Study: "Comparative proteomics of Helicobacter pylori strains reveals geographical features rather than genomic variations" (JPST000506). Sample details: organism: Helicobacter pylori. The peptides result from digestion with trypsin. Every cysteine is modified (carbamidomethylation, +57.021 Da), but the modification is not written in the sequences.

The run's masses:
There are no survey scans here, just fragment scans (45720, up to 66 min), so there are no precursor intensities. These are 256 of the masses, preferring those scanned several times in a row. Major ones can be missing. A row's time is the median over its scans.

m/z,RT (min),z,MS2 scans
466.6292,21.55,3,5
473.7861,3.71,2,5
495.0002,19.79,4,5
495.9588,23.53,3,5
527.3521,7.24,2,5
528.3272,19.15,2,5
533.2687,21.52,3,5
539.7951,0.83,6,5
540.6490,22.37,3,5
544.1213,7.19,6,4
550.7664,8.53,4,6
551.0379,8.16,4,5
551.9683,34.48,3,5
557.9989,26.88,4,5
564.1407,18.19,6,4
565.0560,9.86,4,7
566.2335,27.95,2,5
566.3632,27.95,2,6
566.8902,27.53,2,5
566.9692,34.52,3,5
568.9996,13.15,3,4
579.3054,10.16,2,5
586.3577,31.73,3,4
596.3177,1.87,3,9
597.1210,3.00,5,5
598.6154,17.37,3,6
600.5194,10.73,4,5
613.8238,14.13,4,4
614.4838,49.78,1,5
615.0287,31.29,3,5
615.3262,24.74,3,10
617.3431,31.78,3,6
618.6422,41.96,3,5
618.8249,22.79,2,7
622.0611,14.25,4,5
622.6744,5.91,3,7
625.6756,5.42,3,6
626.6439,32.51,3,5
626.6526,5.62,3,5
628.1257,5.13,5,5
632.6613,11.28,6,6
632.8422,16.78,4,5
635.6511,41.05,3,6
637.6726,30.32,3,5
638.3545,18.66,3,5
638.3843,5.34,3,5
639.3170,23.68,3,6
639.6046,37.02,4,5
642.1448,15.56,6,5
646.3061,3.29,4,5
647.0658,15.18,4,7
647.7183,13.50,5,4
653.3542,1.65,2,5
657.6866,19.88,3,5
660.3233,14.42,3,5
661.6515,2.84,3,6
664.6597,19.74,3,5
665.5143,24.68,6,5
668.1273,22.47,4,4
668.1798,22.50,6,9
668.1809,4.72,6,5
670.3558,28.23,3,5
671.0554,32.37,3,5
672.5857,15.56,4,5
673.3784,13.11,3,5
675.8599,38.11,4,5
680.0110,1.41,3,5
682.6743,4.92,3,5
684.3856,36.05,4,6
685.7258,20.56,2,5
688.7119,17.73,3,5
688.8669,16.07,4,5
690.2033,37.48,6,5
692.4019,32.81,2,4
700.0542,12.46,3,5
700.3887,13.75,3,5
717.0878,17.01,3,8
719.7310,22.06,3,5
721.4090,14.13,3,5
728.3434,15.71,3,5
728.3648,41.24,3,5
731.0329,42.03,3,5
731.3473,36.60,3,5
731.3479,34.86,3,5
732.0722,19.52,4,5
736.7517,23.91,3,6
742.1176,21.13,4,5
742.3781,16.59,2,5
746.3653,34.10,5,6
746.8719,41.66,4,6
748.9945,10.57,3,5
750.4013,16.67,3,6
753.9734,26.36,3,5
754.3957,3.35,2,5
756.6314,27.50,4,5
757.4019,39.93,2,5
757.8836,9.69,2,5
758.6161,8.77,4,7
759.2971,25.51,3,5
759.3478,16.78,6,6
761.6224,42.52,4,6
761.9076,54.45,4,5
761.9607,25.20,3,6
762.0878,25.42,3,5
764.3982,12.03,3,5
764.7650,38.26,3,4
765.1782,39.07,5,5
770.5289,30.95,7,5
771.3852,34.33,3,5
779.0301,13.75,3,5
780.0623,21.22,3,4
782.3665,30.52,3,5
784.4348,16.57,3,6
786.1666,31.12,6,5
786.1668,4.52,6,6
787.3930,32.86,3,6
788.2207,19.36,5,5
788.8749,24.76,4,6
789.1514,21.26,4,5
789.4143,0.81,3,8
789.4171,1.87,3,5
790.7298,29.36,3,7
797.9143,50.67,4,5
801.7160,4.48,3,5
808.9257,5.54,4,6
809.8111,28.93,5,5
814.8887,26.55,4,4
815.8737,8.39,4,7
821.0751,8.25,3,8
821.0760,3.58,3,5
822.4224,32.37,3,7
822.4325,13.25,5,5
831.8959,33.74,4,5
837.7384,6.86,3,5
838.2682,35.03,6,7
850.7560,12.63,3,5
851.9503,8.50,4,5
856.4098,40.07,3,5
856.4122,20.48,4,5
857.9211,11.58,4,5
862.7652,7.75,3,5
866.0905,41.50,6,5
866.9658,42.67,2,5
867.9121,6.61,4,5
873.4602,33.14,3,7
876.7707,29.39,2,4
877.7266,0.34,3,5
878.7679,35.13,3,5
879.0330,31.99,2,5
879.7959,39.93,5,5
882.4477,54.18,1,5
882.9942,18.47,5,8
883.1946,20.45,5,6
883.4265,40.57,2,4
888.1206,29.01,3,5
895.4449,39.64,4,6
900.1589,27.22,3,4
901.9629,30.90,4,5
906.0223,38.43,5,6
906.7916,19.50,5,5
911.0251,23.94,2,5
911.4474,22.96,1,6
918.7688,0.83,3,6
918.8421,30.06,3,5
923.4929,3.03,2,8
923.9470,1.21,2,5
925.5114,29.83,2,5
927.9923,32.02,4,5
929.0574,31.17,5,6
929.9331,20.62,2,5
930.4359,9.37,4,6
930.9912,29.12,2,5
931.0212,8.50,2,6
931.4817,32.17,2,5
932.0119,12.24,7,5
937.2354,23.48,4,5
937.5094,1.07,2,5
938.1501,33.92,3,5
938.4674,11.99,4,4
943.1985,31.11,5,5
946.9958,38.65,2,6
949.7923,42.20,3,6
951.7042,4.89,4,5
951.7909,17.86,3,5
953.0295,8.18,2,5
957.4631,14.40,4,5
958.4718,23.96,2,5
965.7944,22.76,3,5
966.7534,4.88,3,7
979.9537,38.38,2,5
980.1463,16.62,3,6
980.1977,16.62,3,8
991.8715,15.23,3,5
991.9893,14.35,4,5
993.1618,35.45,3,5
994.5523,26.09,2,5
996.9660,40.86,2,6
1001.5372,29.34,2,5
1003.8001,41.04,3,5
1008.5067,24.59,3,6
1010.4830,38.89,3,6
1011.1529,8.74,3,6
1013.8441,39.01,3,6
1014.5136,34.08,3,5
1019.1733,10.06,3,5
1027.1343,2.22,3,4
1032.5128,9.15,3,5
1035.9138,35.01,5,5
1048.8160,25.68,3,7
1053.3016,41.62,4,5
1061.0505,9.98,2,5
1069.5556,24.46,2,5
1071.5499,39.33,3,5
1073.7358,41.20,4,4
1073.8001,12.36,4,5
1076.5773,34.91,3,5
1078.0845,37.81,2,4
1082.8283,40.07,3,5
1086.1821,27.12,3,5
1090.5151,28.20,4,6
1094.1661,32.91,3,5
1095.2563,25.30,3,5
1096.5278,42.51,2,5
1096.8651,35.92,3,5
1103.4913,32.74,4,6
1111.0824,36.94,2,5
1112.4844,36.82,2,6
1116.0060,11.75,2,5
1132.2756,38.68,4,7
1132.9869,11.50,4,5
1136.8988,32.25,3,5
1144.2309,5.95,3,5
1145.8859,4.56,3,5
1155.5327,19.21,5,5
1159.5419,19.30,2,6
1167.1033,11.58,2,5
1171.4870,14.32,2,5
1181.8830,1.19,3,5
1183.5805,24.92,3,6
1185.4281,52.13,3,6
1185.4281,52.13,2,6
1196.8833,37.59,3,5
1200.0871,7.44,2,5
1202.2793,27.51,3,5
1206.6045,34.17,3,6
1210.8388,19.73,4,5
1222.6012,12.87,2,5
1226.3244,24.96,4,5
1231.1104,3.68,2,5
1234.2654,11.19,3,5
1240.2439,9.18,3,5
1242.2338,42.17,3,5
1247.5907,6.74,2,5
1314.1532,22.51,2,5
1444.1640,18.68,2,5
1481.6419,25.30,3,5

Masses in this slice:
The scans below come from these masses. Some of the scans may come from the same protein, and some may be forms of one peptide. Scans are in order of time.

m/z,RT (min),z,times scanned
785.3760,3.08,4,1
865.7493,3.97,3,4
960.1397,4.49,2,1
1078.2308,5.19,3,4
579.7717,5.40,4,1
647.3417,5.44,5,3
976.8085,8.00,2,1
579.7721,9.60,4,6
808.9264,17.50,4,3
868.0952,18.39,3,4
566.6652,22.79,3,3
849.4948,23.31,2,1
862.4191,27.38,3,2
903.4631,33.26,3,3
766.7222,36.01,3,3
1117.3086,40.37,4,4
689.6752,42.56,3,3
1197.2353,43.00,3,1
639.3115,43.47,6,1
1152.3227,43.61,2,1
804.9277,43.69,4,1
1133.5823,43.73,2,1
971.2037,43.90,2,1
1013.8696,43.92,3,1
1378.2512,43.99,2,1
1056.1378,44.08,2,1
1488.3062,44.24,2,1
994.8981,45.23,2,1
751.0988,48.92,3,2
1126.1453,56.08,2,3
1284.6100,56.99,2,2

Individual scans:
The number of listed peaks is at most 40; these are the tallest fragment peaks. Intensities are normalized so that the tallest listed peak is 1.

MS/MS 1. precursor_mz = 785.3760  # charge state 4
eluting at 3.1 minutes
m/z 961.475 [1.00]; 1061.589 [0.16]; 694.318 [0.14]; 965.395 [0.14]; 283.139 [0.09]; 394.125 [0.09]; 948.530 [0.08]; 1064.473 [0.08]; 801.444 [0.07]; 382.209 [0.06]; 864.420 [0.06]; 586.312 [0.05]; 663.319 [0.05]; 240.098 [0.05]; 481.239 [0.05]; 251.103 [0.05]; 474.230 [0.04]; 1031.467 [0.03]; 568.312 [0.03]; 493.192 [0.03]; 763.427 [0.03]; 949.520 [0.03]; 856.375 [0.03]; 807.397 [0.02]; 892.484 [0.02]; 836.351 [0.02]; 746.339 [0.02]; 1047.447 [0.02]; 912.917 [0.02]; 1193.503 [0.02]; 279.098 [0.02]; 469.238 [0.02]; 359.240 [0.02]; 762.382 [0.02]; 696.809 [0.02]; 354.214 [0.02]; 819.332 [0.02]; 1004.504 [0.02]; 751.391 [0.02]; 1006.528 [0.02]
Leading candidate: NPENYFAEVEQAAFSPANVVPGIGYSPDR [60%]; alternatively NPENYFAEVEQAAFAPSNVVPGIGYSPDR [30%]
The fragments do not clearly separate these candidates.
Protein: a variant or close relative of Catalase (katA, A0A7G1HNB5), if the peptide is right
Ion assignments, taking the likeliest candidate: [(251.103, "int. YS"), (283.139, "int. PAN"), (382.209, "int. PANV"), (474.230, "y4"), (481.239, "y9++"), (694.318, "y6"), (807.397, "y7"), (819.332, "b7-NH3"), (836.351, "b7"), (864.420, "y8"), (961.475, "y9"), (965.395, "b8"), (1047.447, "b9-NH3"), (1064.473, "b9"), (1193.503, "b10")]

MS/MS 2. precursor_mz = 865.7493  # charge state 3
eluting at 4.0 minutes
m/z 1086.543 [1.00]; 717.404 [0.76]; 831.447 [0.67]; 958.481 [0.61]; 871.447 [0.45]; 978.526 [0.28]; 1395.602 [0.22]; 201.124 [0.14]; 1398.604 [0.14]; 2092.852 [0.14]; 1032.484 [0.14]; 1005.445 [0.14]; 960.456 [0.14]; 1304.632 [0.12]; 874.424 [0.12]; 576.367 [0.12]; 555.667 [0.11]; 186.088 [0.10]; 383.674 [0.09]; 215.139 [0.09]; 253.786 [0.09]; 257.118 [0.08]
Leading candidate: NALRETDTMDTFIQSSWYFLR isolated at M+1 [90%]
Protein: Leucine--tRNA ligase (leuS, P56457)
Ion assignments: [(186.088, "b2"), (871.447, "y6"), (958.481, "y7"), (1032.484, "b9"), (1086.543, "y8")]

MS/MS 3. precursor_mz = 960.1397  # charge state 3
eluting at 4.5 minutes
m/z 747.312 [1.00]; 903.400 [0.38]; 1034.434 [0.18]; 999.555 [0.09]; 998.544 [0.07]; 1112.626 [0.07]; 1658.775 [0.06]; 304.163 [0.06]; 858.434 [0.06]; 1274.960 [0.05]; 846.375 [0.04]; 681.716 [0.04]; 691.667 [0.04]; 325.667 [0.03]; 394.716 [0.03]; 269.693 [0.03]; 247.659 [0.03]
Leading candidate: IPVWVANFALANYGSGALMGVPACDER [60%]
Protein: Leucine--tRNA ligase (leuS, P56457), if the peptide is right
Ion assignments: [(304.163, "y2"), (747.312, "y6"), (846.375, "y7"), (903.400, "y8"), (998.544, "b9"), (1034.434, "y9")]

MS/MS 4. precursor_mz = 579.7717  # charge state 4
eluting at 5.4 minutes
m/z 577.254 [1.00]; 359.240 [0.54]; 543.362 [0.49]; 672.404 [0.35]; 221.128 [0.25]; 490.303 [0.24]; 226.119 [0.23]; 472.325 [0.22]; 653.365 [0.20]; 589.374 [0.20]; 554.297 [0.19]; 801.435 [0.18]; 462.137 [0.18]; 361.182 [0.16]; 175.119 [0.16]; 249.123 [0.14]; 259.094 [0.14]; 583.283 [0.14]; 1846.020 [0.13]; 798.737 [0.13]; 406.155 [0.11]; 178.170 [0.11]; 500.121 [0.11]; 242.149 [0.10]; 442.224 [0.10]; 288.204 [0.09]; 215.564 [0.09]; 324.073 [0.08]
Leading candidate: PQIQSSHSNHFDFTIDTADR [90%]
Protein: Protein VdlD (vdlD, P0A0Q7)
Ion assignments: [(175.119, "y1"), (226.119, "b2"), (361.182, "y3"), (554.297, "b5"), (577.254, "y5")]

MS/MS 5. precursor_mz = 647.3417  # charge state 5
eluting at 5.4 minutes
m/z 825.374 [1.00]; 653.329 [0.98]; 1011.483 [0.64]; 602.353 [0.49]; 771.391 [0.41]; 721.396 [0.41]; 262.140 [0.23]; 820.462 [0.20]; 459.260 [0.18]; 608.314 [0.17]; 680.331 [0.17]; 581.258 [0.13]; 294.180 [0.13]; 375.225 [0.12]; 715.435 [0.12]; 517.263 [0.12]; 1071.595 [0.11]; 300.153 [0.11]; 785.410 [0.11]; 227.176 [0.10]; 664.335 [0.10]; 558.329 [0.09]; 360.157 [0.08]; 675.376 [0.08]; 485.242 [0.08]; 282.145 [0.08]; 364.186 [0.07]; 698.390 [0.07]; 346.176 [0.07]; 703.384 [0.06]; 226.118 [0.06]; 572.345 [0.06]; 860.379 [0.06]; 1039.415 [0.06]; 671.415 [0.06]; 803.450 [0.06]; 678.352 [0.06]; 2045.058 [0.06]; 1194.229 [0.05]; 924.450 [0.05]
Leading candidate: LLMSYLVVPTTANFNNVM[Oxidation]HGGELLNLLDK [90%]
Protein: Protein VdlD (vdlD, P0A0Q7)
Ion assignments: [(227.176, "b2"), (262.140, "y2"), (282.145, "int. PTT-H2O"), (300.153, "int. PTT"), (346.176, "int. SYL-H2O"), (364.186, "int. SYL"), (375.225, "y3"), (602.353, "y5"), (608.314, "b5"), (678.352, "y12++"), (703.384, "b6-H2O"), (715.435, "y6"), (721.396, "b6"), (820.462, "b7"), (1071.595, "y10")]

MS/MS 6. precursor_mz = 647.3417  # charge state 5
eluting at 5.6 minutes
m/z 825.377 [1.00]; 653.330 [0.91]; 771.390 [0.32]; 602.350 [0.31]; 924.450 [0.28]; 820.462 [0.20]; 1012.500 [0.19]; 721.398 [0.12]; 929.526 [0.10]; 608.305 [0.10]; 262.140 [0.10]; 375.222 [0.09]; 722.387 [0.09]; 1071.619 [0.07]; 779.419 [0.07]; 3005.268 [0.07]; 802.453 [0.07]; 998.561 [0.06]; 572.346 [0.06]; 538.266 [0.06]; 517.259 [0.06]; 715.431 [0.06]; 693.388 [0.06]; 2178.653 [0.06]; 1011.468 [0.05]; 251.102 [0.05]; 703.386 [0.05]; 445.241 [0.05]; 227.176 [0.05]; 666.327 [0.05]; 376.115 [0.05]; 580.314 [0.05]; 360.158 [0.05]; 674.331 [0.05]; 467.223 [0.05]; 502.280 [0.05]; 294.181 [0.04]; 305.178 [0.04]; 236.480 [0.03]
Same precursor as scan 5 and at about the same time. The peaks in common include scan 5's b5, b6, b7, y2, y3, y5, y6 and y10.
Leading candidate: LLMSYLVVPTTANFNNVM[Oxidation]HGGELLNLLDK [90%]
Protein: Protein VdlD (vdlD, P0A0Q7)
Ion assignments: [(227.176, "b2"), (262.140, "y2"), (375.222, "y3"), (445.241, "b4"), (580.314, "a5"), (602.350, "y5"), (608.305, "b5"), (703.386, "b6-H2O"), (715.431, "y6"), (721.398, "b6"), (802.453, "b7-H2O"), (820.462, "b7"), (998.561, "b9-H2O"), (1071.619, "y10")]

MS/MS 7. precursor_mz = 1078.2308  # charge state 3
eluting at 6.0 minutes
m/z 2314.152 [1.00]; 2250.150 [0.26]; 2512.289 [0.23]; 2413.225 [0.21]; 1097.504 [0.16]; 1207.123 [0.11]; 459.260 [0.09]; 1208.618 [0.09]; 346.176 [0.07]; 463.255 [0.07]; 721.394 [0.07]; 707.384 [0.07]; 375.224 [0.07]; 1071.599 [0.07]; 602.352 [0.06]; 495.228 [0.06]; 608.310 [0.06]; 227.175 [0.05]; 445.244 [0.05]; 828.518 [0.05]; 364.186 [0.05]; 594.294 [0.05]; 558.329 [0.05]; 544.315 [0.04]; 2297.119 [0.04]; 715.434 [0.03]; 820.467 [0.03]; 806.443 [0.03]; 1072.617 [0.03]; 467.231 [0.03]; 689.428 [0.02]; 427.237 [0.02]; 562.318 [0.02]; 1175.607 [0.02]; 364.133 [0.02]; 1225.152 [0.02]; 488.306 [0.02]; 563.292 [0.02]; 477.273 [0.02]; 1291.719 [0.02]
The same neutral mass as scan 5, in a different charge state. Shared peaks include scan 5's b2, b5, b6, b7, y3, y5, y6 and y10.
Leading candidate: LLMSYLVVPTTANFNNVM[Oxidation]HGGELLNLLDK [90%]
Protein: Protein VdlD (vdlD, P0A0Q7)
Ion assignments: [(227.175, "b2"), (346.176, "int. SYL-H2O"), (364.186, "int. SYL"), (375.224, "y3"), (427.237, "b4-H2O"), (445.244, "b4"), (463.255, "int. SYLV"), (488.306, "y4"), (495.228, "int. LMSY"), (602.352, "y5"), (608.310, "b5"), (715.434, "y6"), (721.394, "b6"), (820.467, "b7"), (828.518, "y7"), (1071.599, "y10"), (1207.123, "y22++"), (2250.150, "y21-CH4SO"), (2297.119, "y21-NH3"), (2314.152, "y21"), (2413.225, "y22"), (2512.289, "y23")]

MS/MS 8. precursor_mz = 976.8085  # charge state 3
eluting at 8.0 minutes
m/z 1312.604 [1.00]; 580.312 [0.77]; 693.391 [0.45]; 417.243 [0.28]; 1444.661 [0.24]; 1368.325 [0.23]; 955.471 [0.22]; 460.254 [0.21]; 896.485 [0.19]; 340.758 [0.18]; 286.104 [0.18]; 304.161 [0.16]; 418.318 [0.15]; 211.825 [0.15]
Leading candidate: LPSNLLFENATSDTINQDMMLYIER [90%]
Protein: Flagellar motor protein MotB (motB, A0A438ZME2)
Ion assignments: [(304.161, "y2"), (417.243, "y3"), (580.312, "y4"), (693.391, "y5"), (896.485, "b8-H2O"), (955.471, "y7"), (1312.604, "y10")]

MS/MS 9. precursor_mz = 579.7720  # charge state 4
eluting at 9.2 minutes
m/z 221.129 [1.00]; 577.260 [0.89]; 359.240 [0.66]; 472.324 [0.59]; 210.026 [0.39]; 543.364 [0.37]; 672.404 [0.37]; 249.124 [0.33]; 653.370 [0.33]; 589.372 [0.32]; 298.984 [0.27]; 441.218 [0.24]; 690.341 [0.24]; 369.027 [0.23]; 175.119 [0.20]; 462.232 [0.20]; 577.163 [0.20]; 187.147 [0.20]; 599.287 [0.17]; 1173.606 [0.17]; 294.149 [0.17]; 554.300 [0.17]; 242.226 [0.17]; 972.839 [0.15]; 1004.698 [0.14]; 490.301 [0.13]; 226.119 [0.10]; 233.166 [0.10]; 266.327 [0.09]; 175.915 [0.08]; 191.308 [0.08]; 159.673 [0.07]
The same precursor as scan 4, but 4 min later. The peaks in common include that scan's b2, b5, y1 and y5.
Leading candidate: PQIQSSHSNHFDFTIDTADR [90%]
Protein: Protein VdlD (vdlD, P0A0Q7)
Ion assignments: [(175.119, "y1"), (226.119, "b2"), (462.232, "y4"), (554.300, "b5"), (577.260, "y5"), (690.341, "y6")]

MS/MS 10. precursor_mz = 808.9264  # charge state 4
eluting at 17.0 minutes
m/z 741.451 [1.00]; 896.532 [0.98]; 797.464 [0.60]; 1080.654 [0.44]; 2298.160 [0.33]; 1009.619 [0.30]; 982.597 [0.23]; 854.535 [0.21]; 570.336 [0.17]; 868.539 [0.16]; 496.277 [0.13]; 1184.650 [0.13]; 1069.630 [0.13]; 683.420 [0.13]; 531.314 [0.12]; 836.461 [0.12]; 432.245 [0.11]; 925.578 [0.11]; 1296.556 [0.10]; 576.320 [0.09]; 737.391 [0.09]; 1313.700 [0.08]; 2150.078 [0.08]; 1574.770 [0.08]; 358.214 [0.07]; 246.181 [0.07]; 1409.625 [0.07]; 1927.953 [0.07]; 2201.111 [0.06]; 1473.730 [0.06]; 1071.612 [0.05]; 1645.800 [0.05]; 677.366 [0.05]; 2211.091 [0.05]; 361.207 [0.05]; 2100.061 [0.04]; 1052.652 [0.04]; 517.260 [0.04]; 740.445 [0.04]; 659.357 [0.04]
Leading candidate: LLM[Oxidation]SYLVVPTTANFNNVMHGGELLNLLDK [90%]
Protein: Protein VdlD (vdlD, P0A0Q7)
Ion assignments: [(737.391, "b6"), (836.461, "b7"), (1071.612, "y10"), (2100.061, "y19"), (2201.111, "y20"), (2298.160, "y21")]
Apparently also in the isolation window: RSGGIVIGGVIAPIFFATCEDSGALPIVADVK [z=4] - y2 246.181, y3 361.207, y4 432.245, y5 531.314, b6 570.336, b7 683.420, b8 740.445, y7 741.451, b9 797.464, y8 854.535, b10 896.532, y9 925.578, y10 982.597, b11 1009.619, y11 1069.630, b12 1080.654, y12 1184.650, y13 1313.700, y14 1473.730, y15 1574.770, y20 2150.078

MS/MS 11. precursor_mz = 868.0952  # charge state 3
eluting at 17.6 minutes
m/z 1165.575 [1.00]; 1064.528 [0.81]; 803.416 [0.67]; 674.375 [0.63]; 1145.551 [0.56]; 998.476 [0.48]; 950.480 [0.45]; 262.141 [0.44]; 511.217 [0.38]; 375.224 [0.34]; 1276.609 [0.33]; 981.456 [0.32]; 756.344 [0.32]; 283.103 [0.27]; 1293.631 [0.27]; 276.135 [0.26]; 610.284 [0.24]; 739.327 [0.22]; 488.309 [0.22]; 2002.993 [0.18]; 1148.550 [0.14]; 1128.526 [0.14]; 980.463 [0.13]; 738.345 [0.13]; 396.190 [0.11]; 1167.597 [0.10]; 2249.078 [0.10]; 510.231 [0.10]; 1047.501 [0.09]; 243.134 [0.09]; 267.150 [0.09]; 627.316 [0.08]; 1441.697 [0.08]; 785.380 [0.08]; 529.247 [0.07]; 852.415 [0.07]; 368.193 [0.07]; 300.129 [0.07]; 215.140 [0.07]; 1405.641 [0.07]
Leading candidate: QGNLEVELEFFQTNFEGEIIDK isolated at M+3 [90%]
Protein: 3-dehydroquinate dehydratase (aroQ, A0A086RT26)
Ion assignments: [(215.140, "int. LE-CO"), (243.134, "int. LE"), (262.141, "y2"), (276.135, "int. FQ"), (283.103, "b3-NH3"), (300.129, "b3"), (375.224, "y3"), (396.190, "b4-NH3"), (488.309, "y4"), (674.375, "y6"), (785.380, "y13-H2O++"), (803.416, "y7"), (950.480, "y8"), (1047.501, "y9-NH3"), (1064.528, "y9"), (1148.550, "y10-NH3"), (1165.575, "y10"), (1276.609, "y11-NH3"), (1293.631, "y11")]

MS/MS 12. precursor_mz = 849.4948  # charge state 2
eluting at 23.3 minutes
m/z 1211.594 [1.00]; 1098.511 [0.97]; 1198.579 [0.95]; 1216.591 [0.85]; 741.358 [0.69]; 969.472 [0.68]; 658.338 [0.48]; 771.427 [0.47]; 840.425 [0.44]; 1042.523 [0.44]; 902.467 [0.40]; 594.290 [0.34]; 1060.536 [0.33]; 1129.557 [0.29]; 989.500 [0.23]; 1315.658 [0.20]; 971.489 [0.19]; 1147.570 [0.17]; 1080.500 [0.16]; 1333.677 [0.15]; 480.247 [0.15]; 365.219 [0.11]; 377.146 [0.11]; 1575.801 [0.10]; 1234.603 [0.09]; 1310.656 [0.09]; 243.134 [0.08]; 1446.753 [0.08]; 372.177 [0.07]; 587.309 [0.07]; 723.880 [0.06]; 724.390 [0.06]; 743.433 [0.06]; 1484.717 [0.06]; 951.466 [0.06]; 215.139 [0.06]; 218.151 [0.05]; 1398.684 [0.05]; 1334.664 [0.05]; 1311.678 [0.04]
Leading candidate: LEDLSGNIAILIGTLR [60%]
Protein: Apolipoprotein N-acyltransferase (HK440_01900, A0AAE7DUR1), if the peptide is right
Ion assignments: [(215.139, "a2"), (243.134, "b2")]
Apparently also in the isolation window: AQLHHAIMSASSVIEEVFNDFAK [z=3] - y2 218.151, y3 365.219, y4 480.247, b5 587.309, y5 594.290, b6 658.338, y6 741.358, b7 771.427, y7 840.425, b8 902.467, y8 969.472, b9 989.500, b10 1060.536, y9 1098.511, b11 1147.570, y10 1211.594, b12 1234.603, y11 1310.656, b14 1446.753, y13 1484.717, b15 1575.801

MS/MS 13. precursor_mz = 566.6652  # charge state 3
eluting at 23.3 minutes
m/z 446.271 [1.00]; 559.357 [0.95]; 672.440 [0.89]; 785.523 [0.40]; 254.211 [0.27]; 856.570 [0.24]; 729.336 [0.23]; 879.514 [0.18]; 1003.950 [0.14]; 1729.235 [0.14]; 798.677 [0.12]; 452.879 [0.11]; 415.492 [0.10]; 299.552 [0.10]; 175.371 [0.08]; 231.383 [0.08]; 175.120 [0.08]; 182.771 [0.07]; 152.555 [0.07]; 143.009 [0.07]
Leading candidate: LEDLSGNIAILIGTLR [90%]
Protein: Apolipoprotein N-acyltransferase (HK440_01900, A0AAE7DUR1)
Ion assignments: [(175.120, "y1"), (446.271, "y4"), (559.357, "y5"), (672.440, "y6"), (729.336, "b7"), (785.523, "y7"), (856.570, "y8")]

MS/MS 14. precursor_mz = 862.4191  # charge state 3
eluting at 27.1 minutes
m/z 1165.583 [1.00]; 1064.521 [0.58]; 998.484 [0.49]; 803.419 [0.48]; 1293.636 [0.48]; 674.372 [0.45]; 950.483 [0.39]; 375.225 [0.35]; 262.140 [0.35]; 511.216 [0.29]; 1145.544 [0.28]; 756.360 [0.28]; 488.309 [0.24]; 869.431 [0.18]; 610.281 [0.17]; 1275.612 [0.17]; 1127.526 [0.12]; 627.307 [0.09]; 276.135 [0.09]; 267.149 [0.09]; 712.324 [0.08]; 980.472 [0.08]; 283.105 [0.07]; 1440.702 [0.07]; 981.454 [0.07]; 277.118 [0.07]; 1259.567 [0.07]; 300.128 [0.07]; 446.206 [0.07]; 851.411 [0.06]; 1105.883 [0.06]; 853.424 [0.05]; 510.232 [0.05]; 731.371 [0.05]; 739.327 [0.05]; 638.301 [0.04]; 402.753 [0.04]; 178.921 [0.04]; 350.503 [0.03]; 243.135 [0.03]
Leading candidate: QGNLDVELEFFQTNFEGEIIDK [99%]
Protein: a variant or close relative of 3-dehydroquinate dehydratase (aroQ, A0A086RT26)
Ion assignments: [(243.135, "int. EL"), (262.140, "y2"), (276.135, "int. FQ"), (277.118, "int. EF"), (283.105, "b3-NH3"), (300.128, "b3"), (375.225, "y3"), (488.309, "y4"), (510.232, "b5-H2O"), (511.216, "b5-NH3"), (610.281, "b6-NH3"), (627.307, "b6"), (674.372, "y6"), (739.327, "b7-NH3"), (756.360, "b7"), (803.419, "y7"), (851.411, "b8-H2O"), (869.431, "b8"), (950.483, "y8"), (980.472, "b9-H2O"), (981.454, "b9-NH3"), (998.484, "b9"), (1064.521, "y9"), (1127.526, "b10-H2O"), (1145.544, "b10"), (1165.583, "y10"), (1275.612, "b11-NH3"), (1293.636, "y11"), (1440.702, "y12")]

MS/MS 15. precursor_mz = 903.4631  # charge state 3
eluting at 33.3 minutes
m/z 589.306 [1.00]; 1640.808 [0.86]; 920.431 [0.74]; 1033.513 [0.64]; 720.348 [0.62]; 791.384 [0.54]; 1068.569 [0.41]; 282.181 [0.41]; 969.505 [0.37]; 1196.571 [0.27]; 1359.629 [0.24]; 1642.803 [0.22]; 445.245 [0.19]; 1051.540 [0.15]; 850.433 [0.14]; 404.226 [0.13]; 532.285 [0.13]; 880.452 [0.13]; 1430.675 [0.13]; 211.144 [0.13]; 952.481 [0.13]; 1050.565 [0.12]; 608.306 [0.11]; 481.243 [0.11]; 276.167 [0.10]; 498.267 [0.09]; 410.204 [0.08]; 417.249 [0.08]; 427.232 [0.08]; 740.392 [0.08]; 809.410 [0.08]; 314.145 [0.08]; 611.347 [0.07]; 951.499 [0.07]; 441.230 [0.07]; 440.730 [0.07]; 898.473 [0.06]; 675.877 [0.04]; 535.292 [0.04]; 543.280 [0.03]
Leading candidate: QNAIALESAAVPLAYYLEAMGQQTR [99%]
Protein: Outer membrane protein (BIZ48_06980, A0A1Q9JBZ5)
Ion assignments: [(211.144, "int. PL"), (276.167, "y2"), (282.181, "int. PLA"), (314.145, "b3"), (404.226, "y3"), (410.204, "b4-NH3"), (427.232, "b4"), (445.245, "int. PLAY"), (481.243, "b5-NH3"), (498.267, "b5"), (532.285, "y4"), (589.306, "y5"), (608.306, "int. PLAYY"), (611.347, "b6"), (720.348, "y6"), (740.392, "b7"), (791.384, "y7"), (809.410, "b8-H2O"), (880.452, "b9-H2O"), (898.473, "b9"), (920.431, "y8"), (951.499, "b10-H2O"), (952.481, "b10-NH3"), (969.505, "b10"), (1033.513, "y9"), (1050.565, "b11-H2O"), (1051.540, "b11-NH3"), (1068.569, "b11"), (1196.571, "y10"), (1359.629, "y11"), (1430.675, "y12"), (1640.808, "y14")]

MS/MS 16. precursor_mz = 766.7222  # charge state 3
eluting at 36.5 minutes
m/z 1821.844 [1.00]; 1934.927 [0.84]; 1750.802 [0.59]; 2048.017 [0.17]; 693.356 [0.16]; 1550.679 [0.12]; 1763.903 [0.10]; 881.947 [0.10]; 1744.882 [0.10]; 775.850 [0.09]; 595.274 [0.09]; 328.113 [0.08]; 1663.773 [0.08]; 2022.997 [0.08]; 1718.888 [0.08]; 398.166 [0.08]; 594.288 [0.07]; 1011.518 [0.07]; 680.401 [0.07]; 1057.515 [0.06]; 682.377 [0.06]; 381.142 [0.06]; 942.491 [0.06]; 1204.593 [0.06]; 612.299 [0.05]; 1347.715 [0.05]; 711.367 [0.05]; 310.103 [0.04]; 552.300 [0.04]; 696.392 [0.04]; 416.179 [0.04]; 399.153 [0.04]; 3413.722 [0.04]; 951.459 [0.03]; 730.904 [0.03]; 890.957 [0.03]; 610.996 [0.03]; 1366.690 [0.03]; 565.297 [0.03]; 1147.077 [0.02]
Leading candidate: LYGM[Oxidation]VTLDQIHEIM[Oxidation]QTFVK [60%]
Protein: 3-dehydroquinate dehydratase (aroQ, A0A086RT26), if the peptide is right
Ion assignments: [(1011.518, "y8"), (1718.888, "y14")]

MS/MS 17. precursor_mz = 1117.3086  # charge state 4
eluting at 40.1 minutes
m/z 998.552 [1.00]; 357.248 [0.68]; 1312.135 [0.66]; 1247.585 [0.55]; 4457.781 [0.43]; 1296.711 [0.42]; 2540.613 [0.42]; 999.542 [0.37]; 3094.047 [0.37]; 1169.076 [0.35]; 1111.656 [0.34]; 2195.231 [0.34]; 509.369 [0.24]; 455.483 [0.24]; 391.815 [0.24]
Leading candidate: IPVWVANFALANYGSGALMGVPACDERDFEFANLYHIPIK [60%]
Protein: Leucine--tRNA ligase (leuS, P56457), if the peptide is right
Ion assignments: [(357.248, "y3"), (998.552, "b9"), (1296.711, "b12")]

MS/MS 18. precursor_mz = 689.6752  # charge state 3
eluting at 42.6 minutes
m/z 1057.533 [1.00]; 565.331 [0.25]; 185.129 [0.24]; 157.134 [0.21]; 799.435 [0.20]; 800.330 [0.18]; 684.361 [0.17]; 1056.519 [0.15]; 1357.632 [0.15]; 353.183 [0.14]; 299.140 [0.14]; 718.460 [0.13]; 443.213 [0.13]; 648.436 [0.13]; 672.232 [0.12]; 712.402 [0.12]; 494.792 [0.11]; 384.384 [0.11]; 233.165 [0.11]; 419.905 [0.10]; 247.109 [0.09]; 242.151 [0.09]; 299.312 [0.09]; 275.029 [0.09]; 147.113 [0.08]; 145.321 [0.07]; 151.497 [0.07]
Leading candidate: IAEELQYYGSNSFASFIK [90%]
Protein: UPF0174 protein HP_1588 (HP_1588, O26107) (or a close relative)
Ion assignments: [(147.113, "y1"), (157.134, "a2"), (185.129, "b2"), (242.151, "int. LQ"), (443.213, "b4"), (565.331, "y5"), (684.361, "b6"), (712.402, "y6"), (799.435, "y7"), (1057.533, "y10")]

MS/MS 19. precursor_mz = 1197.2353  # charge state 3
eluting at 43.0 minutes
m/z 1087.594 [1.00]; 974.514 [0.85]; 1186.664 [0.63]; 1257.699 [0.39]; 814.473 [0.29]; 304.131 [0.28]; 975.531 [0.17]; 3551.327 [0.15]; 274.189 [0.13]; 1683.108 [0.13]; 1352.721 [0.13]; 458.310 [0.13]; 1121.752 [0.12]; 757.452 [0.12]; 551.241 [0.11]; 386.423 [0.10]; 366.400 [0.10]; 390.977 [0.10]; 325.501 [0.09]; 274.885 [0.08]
Leading candidate: M[Oxidation]GVLETSFKEECESDLFGEQAVLCGGLEAIVR [90%]
Protein: Ketol-acid reductoisomerase (NADP(+)) (ilvC, O25097)
Ion assignments: [(274.189, "y2"), (304.131, "b3"), (458.310, "y4"), (757.452, "y7"), (814.473, "y8"), (974.514, "y9"), (1087.594, "y10"), (1186.664, "y11"), (1257.699, "y12")]

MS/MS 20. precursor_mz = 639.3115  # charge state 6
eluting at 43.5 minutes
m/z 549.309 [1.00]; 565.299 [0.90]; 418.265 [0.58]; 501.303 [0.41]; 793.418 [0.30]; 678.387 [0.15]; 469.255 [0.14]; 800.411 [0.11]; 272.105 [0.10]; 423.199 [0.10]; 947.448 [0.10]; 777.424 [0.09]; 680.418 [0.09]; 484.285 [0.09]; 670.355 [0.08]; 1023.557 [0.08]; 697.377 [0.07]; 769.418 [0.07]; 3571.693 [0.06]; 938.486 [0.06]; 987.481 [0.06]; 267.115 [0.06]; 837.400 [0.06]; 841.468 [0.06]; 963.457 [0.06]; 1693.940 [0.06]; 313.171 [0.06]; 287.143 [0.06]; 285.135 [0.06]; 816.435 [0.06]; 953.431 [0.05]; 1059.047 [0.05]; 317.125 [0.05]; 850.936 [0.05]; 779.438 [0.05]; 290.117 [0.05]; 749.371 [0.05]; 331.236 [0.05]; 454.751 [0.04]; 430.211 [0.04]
Leading candidate: SLMNMALLFHDHVVHFYTLHGLDWCDIM[Oxidation]SALK [60%]
Protein: Nickel-dependent hydrogenase large subunit (F7218_07490, A0A7K1P1Y1), if the peptide is right
Ion assignments: [(331.236, "y3"), (418.265, "y4"), (423.199, "int. HGLD"), (430.211, "int. NMAL"), (501.303, "y5-CH4SO"), (565.299, "y5"), (678.387, "y6"), (793.418, "y7"), (953.431, "y8"), (3571.693, "b30")]

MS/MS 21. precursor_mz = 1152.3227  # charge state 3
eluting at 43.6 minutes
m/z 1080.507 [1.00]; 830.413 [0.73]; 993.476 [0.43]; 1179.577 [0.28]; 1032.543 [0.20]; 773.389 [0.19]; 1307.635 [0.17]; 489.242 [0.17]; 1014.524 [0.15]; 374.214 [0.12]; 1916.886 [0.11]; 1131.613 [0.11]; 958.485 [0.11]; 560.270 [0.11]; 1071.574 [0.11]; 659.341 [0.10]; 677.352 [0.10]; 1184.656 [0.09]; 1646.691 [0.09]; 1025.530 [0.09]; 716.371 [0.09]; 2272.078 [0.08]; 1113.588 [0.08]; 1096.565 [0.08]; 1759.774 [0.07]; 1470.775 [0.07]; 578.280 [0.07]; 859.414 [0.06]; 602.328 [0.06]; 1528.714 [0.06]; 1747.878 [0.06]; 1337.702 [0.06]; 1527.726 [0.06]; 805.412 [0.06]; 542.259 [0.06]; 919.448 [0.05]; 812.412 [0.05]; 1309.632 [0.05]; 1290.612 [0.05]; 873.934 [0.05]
Leading candidate: none found
Seems to contain ions of: EGMSQSNNPSKEELDLIITNALIVDYTGIYK [z=3] - y7 859.414, y8 958.485, y9 1071.574, y10 1184.656, y13 1470.775, b15 1646.691, b16 1759.774, b21 2272.078

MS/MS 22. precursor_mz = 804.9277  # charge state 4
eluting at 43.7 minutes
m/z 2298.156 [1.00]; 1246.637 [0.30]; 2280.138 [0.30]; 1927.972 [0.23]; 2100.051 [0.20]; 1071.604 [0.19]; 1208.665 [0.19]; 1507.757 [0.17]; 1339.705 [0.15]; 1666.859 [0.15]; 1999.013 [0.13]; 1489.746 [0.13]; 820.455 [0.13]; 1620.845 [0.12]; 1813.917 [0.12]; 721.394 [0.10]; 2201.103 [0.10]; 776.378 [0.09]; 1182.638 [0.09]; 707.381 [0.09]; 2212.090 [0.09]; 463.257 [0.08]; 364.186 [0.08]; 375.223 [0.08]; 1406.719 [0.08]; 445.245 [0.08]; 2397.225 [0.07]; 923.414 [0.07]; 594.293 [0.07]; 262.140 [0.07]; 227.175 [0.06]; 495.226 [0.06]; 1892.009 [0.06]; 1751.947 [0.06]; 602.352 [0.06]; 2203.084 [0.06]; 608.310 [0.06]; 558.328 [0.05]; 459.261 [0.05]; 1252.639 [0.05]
Relative to scan 7, the neutral mass is about 15.99 Da lighter. Shared peaks include that scan's b2, b4, b5, b6, b7, y3, y5 and y10. Moved by the same mass: that scan's y21 to 2298.156, y22 to 2397.225.
Leading candidate: LLMSYLVVPTTANFNNVMHGGELLNLLDK [99%]
Protein: Protein VdlD (vdlD, P0A0Q7)
Ion assignments: [(227.175, "b2"), (262.140, "y2"), (364.186, "int. SYL"), (375.223, "y3"), (445.245, "b4"), (463.257, "int. SYLV"), (495.226, "int. LMSY"), (602.352, "y5"), (608.310, "b5"), (721.394, "b6"), (820.455, "b7"), (1071.604, "y10"), (1208.665, "y11"), (1339.705, "y12"), (1666.859, "y15"), (1813.917, "y16"), (1927.972, "y17"), (1999.013, "y18"), (2100.051, "y19"), (2201.103, "y20"), (2203.084, "b20"), (2280.138, "y21-H2O"), (2298.156, "y21"), (2397.225, "y22")]

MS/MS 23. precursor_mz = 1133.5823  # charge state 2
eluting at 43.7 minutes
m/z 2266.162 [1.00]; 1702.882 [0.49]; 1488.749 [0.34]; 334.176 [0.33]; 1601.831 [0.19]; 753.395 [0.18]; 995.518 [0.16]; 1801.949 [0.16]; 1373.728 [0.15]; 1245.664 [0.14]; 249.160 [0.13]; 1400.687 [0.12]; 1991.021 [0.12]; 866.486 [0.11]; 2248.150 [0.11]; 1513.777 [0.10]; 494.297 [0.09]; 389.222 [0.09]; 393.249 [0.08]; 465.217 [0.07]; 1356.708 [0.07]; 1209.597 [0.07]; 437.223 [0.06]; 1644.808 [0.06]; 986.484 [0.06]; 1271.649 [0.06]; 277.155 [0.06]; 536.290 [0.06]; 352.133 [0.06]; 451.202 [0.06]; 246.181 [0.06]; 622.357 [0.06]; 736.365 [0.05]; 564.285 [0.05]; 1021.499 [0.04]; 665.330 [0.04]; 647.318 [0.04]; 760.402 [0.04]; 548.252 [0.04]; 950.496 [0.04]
Leading candidate: LYGMVTLDQIHEIMQTFVK [99%]
Protein: 3-dehydroquinate dehydratase (aroQ, A0A086RT26)
Ion assignments: [(246.181, "y2"), (249.160, "a2"), (277.155, "b2"), (334.176, "b3"), (352.133, "int. YGM"), (393.249, "y3"), (437.223, "a4"), (451.202, "int. YGMV"), (465.217, "b4"), (494.297, "y4"), (536.290, "a5"), (564.285, "b5"), (622.357, "y5"), (647.318, "b6-H2O"), (665.330, "b6"), (736.365, "y6-NH3"), (753.395, "y6"), (760.402, "b7-H2O"), (866.486, "y7"), (995.518, "y8"), (1021.499, "b9"), (1245.664, "y10"), (1271.649, "b11"), (1356.708, "y11-NH3"), (1373.728, "y11"), (1400.687, "b12"), (1488.749, "y12"), (1513.777, "b13"), (1601.831, "y13"), (1644.808, "b14"), (1702.882, "y14"), (1801.949, "y15"), (2266.162, "precursor")]

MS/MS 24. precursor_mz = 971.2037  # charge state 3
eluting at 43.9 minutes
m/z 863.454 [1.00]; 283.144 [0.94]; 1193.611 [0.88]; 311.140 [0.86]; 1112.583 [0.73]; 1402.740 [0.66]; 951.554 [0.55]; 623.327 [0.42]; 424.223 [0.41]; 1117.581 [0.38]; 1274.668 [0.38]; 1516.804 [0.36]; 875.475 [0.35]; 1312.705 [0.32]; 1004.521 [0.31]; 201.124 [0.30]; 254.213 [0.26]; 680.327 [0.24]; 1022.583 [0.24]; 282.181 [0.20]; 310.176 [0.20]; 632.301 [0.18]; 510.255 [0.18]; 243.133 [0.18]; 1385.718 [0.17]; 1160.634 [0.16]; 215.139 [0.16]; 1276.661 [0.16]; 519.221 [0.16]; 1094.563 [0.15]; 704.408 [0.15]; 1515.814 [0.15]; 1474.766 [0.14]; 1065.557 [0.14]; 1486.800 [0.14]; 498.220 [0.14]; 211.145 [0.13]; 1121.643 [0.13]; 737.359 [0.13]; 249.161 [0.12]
Leading candidate: RGQATVFAYAQPIAMLAVAGGIIYLSTK isolated at M+1 [60%]
Protein: CagC protein (cagC, E0WJD6), if the peptide is right
Ion assignments: [(951.554, "y9"), (1022.583, "y10"), (1065.557, "b10"), (1121.643, "y11"), (1193.611, "b11"), (1385.718, "b13-H2O"), (1474.766, "b14")]

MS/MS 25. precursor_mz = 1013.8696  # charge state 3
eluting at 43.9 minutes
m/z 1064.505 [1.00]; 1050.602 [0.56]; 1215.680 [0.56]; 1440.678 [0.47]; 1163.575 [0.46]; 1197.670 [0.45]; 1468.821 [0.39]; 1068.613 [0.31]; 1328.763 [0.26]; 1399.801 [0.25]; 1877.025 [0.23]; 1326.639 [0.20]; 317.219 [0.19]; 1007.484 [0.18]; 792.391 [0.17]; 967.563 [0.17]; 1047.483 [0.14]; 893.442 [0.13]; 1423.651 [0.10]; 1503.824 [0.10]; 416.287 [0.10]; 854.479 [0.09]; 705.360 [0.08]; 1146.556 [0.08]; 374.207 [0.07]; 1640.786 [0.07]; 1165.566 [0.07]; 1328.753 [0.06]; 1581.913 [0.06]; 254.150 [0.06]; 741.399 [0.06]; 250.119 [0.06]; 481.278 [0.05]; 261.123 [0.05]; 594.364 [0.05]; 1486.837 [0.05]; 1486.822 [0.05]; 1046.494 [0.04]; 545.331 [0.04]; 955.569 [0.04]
Leading candidate: YPIPVGNLLTFLASINYVGNTSCEVGIK [95%]
Protein: Protein VdlD (vdlD, P0A0Q7)
Ion assignments: [(254.150, "int. PVG"), (261.123, "b2"), (317.219, "y3"), (374.207, "b3"), (416.287, "y4"), (481.278, "int. PVGNL"), (545.331, "y5"), (594.364, "int. PVGNLL"), (705.360, "y6"), (741.399, "b7"), (792.391, "y7"), (854.479, "b8"), (893.442, "y8"), (967.563, "b9"), (1007.484, "y9"), (1046.494, "y10-H2O"), (1047.483, "y10-NH3"), (1050.602, "b10-H2O"), (1064.505, "y10"), (1068.613, "b10"), (1146.556, "y11-NH3"), (1163.575, "y11"), (1197.670, "b11-H2O"), (1215.680, "b11"), (1326.639, "y12"), (1328.763, "b12"), (1399.801, "b13"), (1423.651, "y13-NH3"), (1440.678, "y13"), (1468.821, "b14-H2O"), (1486.837, "b14"), (1581.913, "b15-H2O"), (1640.786, "y15"), (1877.025, "b17")]

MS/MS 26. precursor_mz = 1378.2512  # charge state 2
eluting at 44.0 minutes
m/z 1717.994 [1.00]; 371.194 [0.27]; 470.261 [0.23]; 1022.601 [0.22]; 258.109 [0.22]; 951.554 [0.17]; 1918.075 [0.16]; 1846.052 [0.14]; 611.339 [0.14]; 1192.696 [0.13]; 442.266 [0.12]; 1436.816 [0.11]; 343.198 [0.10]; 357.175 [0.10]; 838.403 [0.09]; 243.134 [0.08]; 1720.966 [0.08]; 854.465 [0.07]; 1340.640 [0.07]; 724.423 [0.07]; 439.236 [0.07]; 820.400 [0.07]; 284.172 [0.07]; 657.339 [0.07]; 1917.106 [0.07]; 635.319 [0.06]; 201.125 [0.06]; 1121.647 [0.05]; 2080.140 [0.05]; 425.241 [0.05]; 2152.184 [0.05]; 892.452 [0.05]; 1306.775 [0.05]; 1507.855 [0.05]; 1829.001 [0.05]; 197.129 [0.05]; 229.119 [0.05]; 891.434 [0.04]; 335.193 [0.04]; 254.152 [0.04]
Leading candidate: GQATVFAYAQPIAMLAVAGGIIYLSTK isolated at M+1 [99%]
Protein: CagC protein (cagC, E0WJD6)
Ion assignments: [(201.125, "int. TV"), (335.193, "y3"), (439.236, "b5-H2O"), (611.339, "y5"), (657.339, "b7-H2O"), (724.423, "y6"), (820.400, "b8-H2O"), (838.403, "b8"), (891.434, "b9-H2O"), (951.554, "y9"), (1121.647, "y11"), (1192.696, "y12"), (1436.816, "y14"), (1507.855, "y15"), (1717.994, "y17"), (1846.052, "y18"), (1917.106, "y19"), (2080.140, "y20")]

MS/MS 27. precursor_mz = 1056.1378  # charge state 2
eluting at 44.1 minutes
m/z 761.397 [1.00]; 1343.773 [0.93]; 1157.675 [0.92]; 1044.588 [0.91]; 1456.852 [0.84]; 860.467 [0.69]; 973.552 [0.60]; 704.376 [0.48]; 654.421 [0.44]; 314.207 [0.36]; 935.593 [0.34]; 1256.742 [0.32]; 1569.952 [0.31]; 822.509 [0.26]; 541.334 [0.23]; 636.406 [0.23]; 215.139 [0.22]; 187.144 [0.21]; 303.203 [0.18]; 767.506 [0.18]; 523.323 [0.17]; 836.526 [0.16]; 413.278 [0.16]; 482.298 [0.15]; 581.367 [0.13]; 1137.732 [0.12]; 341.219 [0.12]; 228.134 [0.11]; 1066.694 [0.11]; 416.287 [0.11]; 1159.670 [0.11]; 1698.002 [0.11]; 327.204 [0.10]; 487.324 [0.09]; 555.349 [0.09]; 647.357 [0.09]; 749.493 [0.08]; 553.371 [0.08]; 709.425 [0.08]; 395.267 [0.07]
Leading candidate: TLVVQIISVLAIVGGCALGVK isolated at M+1 [99%]
Protein: CagC protein (cagC, E0WJD6)
Ion assignments: [(187.144, "a2"), (215.139, "b2"), (228.134, "int. VQ"), (303.203, "y3"), (314.207, "b3"), (327.204, "int. VVQ"), (341.219, "int. VQI"), (395.267, "b4-H2O"), (413.278, "b4"), (416.287, "y4"), (487.324, "y5"), (523.323, "b5-H2O"), (541.334, "b5"), (636.406, "b6-H2O"), (647.357, "y6"), (654.421, "b6"), (704.376, "y7"), (749.493, "b7-H2O"), (761.397, "y8"), (767.506, "b7"), (836.526, "b8-H2O"), (860.467, "y9"), (935.593, "b9-H2O"), (973.552, "y10"), (1044.588, "y11"), (1066.694, "b10"), (1137.732, "b11"), (1157.675, "y12"), (1256.742, "y13"), (1343.773, "y14"), (1456.852, "y15"), (1569.952, "y16"), (1698.002, "y17")]

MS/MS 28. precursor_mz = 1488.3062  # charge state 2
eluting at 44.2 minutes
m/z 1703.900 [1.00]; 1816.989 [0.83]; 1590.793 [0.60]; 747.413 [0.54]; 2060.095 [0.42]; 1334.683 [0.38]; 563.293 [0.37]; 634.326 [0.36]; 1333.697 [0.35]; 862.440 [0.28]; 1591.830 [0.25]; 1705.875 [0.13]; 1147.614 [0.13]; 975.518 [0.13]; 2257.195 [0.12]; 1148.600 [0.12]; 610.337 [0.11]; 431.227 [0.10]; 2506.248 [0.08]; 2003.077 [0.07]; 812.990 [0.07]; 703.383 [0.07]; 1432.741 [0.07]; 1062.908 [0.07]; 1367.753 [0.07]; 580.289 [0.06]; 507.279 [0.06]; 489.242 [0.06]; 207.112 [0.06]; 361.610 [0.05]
Leading candidate: TLSFLTGPVGWIITGVWTAIDIAGPAYR [90%]
Protein: UPF0174 protein HP_1588 (HP_1588, O26107) (or a close relative)
Ion assignments: [(431.227, "b4-H2O"), (489.242, "y4-NH3"), (563.293, "y5"), (634.326, "y6"), (747.413, "y7"), (862.440, "y8"), (975.518, "y9"), (1147.614, "y11"), (1148.600, "y22-NH3++"), (1333.697, "y12"), (1367.753, "b13-H2O"), (1432.741, "y13"), (1703.900, "y16"), (1816.989, "y17"), (2003.077, "y18"), (2060.095, "y19")]

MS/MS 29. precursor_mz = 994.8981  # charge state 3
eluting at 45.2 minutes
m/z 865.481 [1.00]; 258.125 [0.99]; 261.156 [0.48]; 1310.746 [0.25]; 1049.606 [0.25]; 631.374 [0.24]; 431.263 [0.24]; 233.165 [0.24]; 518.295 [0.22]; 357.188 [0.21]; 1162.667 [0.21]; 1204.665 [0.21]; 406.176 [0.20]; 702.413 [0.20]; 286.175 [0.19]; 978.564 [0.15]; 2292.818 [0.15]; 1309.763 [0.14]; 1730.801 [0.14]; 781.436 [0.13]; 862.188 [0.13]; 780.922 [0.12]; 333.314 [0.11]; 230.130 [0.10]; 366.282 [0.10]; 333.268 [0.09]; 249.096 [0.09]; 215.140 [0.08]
Leading candidate: WAVPYADFLSLLLALFIALYAISAVNK [90%]
Protein: Flagellar motor protein MotB (motB, A0A438ZME2)
Ion assignments: [(230.130, "a2"), (258.125, "b2"), (261.156, "y2"), (357.188, "b3"), (431.263, "y4"), (518.295, "y5"), (631.374, "y6"), (702.413, "y7"), (865.481, "y8"), (978.564, "y9"), (1049.606, "y10"), (1162.667, "y11"), (1309.763, "y12")]

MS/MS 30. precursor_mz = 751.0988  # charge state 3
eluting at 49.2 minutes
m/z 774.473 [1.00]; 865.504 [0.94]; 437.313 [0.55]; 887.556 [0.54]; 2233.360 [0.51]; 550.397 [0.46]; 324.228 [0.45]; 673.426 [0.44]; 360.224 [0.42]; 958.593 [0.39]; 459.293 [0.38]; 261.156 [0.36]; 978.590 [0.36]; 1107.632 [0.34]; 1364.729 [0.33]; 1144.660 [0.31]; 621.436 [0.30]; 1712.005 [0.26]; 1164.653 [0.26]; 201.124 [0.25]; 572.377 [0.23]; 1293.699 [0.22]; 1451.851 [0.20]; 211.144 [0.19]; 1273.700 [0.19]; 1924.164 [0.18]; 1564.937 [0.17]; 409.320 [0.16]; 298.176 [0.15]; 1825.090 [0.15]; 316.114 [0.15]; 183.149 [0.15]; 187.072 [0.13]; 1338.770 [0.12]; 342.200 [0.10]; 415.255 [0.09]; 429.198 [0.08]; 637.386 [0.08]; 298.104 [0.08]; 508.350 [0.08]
Leading candidate: PLLIIAEDIEGEALTTLVVNK [90%]
Protein: Chaperonin GroEL (groEL, P42383)
Ion assignments: [(183.149, "a2"), (187.072, "int. EG"), (211.144, "b2"), (261.156, "y2"), (298.104, "int. AED-H2O"), (316.114, "int. AED"), (324.228, "b3"), (360.224, "y3"), (409.320, "a4"), (415.255, "int. TTLV"), (429.198, "int. IAED"), (437.313, "b4"), (459.293, "y4"), (550.397, "b5"), (572.377, "y5"), (621.436, "b6"), (673.426, "y6"), (774.473, "y7"), (865.504, "b8"), (887.556, "y8"), (958.593, "y9"), (978.590, "b9"), (1107.632, "b10"), (1144.660, "y11"), (1164.653, "b11"), (1273.700, "y12"), (1293.699, "b12"), (1364.729, "b13")]

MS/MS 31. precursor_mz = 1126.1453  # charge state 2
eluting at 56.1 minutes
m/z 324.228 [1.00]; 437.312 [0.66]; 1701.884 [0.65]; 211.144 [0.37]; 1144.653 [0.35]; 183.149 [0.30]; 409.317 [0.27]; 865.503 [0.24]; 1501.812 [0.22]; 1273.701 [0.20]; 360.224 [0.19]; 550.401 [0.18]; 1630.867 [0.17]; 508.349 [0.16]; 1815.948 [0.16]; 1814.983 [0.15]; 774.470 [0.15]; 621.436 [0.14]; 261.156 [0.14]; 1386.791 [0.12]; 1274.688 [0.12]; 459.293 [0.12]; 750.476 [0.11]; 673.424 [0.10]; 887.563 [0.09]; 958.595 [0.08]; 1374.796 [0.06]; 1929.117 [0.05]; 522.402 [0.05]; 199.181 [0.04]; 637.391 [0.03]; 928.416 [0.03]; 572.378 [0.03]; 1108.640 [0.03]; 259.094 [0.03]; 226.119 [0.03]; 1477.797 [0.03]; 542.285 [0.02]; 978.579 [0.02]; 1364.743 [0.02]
The same neutral mass as scan 30, in a different charge state, but 7 min later. The peaks in common include scan 30's y4, y5, y6, y7, y8, y9, y11 and y12.
Leading candidate: PLLIIAEDIEGEALTTLVVNK [90%]
Protein: Chaperonin GroEL (groEL, P42383)
Ion assignments: [(183.149, "a2"), (211.144, "b2"), (261.156, "y2"), (324.228, "b3"), (360.224, "y3"), (409.317, "a4"), (437.312, "b4"), (459.293, "y4"), (522.402, "a5"), (550.401, "b5"), (572.378, "y5"), (621.436, "b6"), (673.424, "y6"), (750.476, "b7"), (774.470, "y7"), (865.503, "b8"), (887.563, "y8"), (958.595, "y9"), (978.579, "b9"), (1144.653, "y11"), (1273.701, "y12"), (1364.743, "b13"), (1386.791, "y13"), (1477.797, "b14"), (1501.812, "y14"), (1630.867, "y15"), (1701.884, "y16"), (1814.983, "y17")]

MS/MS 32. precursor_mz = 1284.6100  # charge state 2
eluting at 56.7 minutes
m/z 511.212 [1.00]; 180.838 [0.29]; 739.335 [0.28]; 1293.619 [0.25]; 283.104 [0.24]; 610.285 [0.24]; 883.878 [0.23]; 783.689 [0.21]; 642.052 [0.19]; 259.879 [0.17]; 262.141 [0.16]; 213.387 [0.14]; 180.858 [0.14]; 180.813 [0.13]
Compared with scan 14, this peptide measures about 17.03 Da lighter. The peaks in common include that scan's y2 and y11. Moved by the same mass: that scan's b3 to 283.104, b6 to 610.285, b7 to 739.335.
Leading candidate: [Gln->pyro-Glu]-QGNLDVELEFFQTNFEGEIIDK [90%]
Protein: a variant or close relative of 3-dehydroquinate dehydratase (aroQ, A0A086RT26)
Ion assignments: [(262.141, "y2"), (283.104, "b3"), (511.212, "b5"), (610.285, "b6"), (739.335, "b7"), (1293.619, "y11")]

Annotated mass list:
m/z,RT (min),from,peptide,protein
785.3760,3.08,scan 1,NPENYFAEVEQAAFSPANVVPGIGYSPDR (uncertain),"a variant or close relative of katA, if the peptide is right"
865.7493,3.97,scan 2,NALRETDTMDTFIQSSWYFLR isolated at M+1,leuS
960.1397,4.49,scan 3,IPVWVANFALANYGSGALMGVPACDER (uncertain),"leuS, if the peptide is right"
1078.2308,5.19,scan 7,LLMSYLVVPTTANFNNVM[Oxidation]HGGELLNLLDK,vdlD
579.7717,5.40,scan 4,PQIQSSHSNHFDFTIDTADR,vdlD
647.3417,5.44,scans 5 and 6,LLMSYLVVPTTANFNNVM[Oxidation]HGGELLNLLDK,vdlD
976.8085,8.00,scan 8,LPSNLLFENATSDTINQDMMLYIER,motB
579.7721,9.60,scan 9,PQIQSSHSNHFDFTIDTADR,vdlD
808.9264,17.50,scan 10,LLM[Oxidation]SYLVVPTTANFNNVMHGGELLNLLDK,vdlD
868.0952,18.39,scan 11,QGNLEVELEFFQTNFEGEIIDK isolated at M+3,aroQ
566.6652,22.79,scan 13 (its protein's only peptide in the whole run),LEDLSGNIAILIGTLR,Apolipoprotein N-acyltransferase (A0AAE7DUR1) (rests on one peptide)
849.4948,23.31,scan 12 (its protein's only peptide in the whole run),LEDLSGNIAILIGTLR (uncertain),"Apolipoprotein N-acyltransferase (A0AAE7DUR1), if the peptide is right (rests on one peptide)"
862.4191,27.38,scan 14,QGNLDVELEFFQTNFEGEIIDK,a variant or close relative of aroQ
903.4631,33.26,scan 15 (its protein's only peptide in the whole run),QNAIALESAAVPLAYYLEAMGQQTR,Outer membrane protein (A0A1Q9JBZ5) (rests on one peptide)
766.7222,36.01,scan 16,LYGM[Oxidation]VTLDQIHEIM[Oxidation]QTFVK (uncertain),"aroQ, if the peptide is right"
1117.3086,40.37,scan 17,IPVWVANFALANYGSGALMGVPACDERDFEFANLYHIPIK (uncertain),"leuS, if the peptide is right"
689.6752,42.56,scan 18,IAEELQYYGSNSFASFIK,HP_1588 (or a close relative)
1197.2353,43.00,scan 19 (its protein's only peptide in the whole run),M[Oxidation]GVLETSFKEECESDLFGEQAVLCGGLEAIVR,ilvC (rests on one peptide)
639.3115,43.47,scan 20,SLMNMALLFHDHVVHFYTLHGLDWCDIM[Oxidation]SALK (uncertain),"Nickel-dependent hydrogenase large subunit (A0A7K1P1Y1), if the peptide is right"
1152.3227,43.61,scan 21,not assigned,-
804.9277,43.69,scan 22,LLMSYLVVPTTANFNNVMHGGELLNLLDK,vdlD
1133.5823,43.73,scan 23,LYGMVTLDQIHEIMQTFVK,aroQ
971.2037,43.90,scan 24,RGQATVFAYAQPIAMLAVAGGIIYLSTK isolated at M+1 (uncertain),"cagC, if the peptide is right"
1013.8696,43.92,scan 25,YPIPVGNLLTFLASINYVGNTSCEVGIK,vdlD
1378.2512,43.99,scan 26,GQATVFAYAQPIAMLAVAGGIIYLSTK isolated at M+1,cagC
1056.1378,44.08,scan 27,TLVVQIISVLAIVGGCALGVK isolated at M+1,cagC
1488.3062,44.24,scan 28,TLSFLTGPVGWIITGVWTAIDIAGPAYR,HP_1588 (or a close relative)
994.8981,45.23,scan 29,WAVPYADFLSLLLALFIALYAISAVNK,motB
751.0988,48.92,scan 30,PLLIIAEDIEGEALTTLVVNK,groEL
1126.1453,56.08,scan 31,PLLIIAEDIEGEALTTLVVNK,groEL
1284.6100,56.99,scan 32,[Gln->pyro-Glu]-QGNLDVELEFFQTNFEGEIIDK,a variant or close relative of aroQ

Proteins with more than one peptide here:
- Scans 4, 5, 6, 7, 9, 10, 22 and 25: 3 peptides of Protein VdlD (vdlD, P0A0Q7). These scans cover residues 2-21, 24-52 and 78-105 of its 174 residues.
- Scans 8 and 29: 2 peptides of Flagellar motor protein MotB (motB, A0A438ZME2). These scans cover residues 16-42 and 120-144 of its 257 residues.
- Scans 11, 14, 23 and 32: 3 peptides of 3-dehydroquinate dehydratase (aroQ, A0A086RT26) or of its close relatives. Scan 16 may belong here too.
- Scans 18 and 28: 2 peptides of UPF0174 protein HP_1588 (HP_1588, O26107). These scans cover residues 61-78 and 195-222 of its 253 residues. Each could also come from a close relative.
- Scans 26 and 27: 2 peptides of CagC protein (cagC, E0WJD6). These scans cover residues 42-62 and 77-103 of its 115 residues. Scan 24 may belong here too.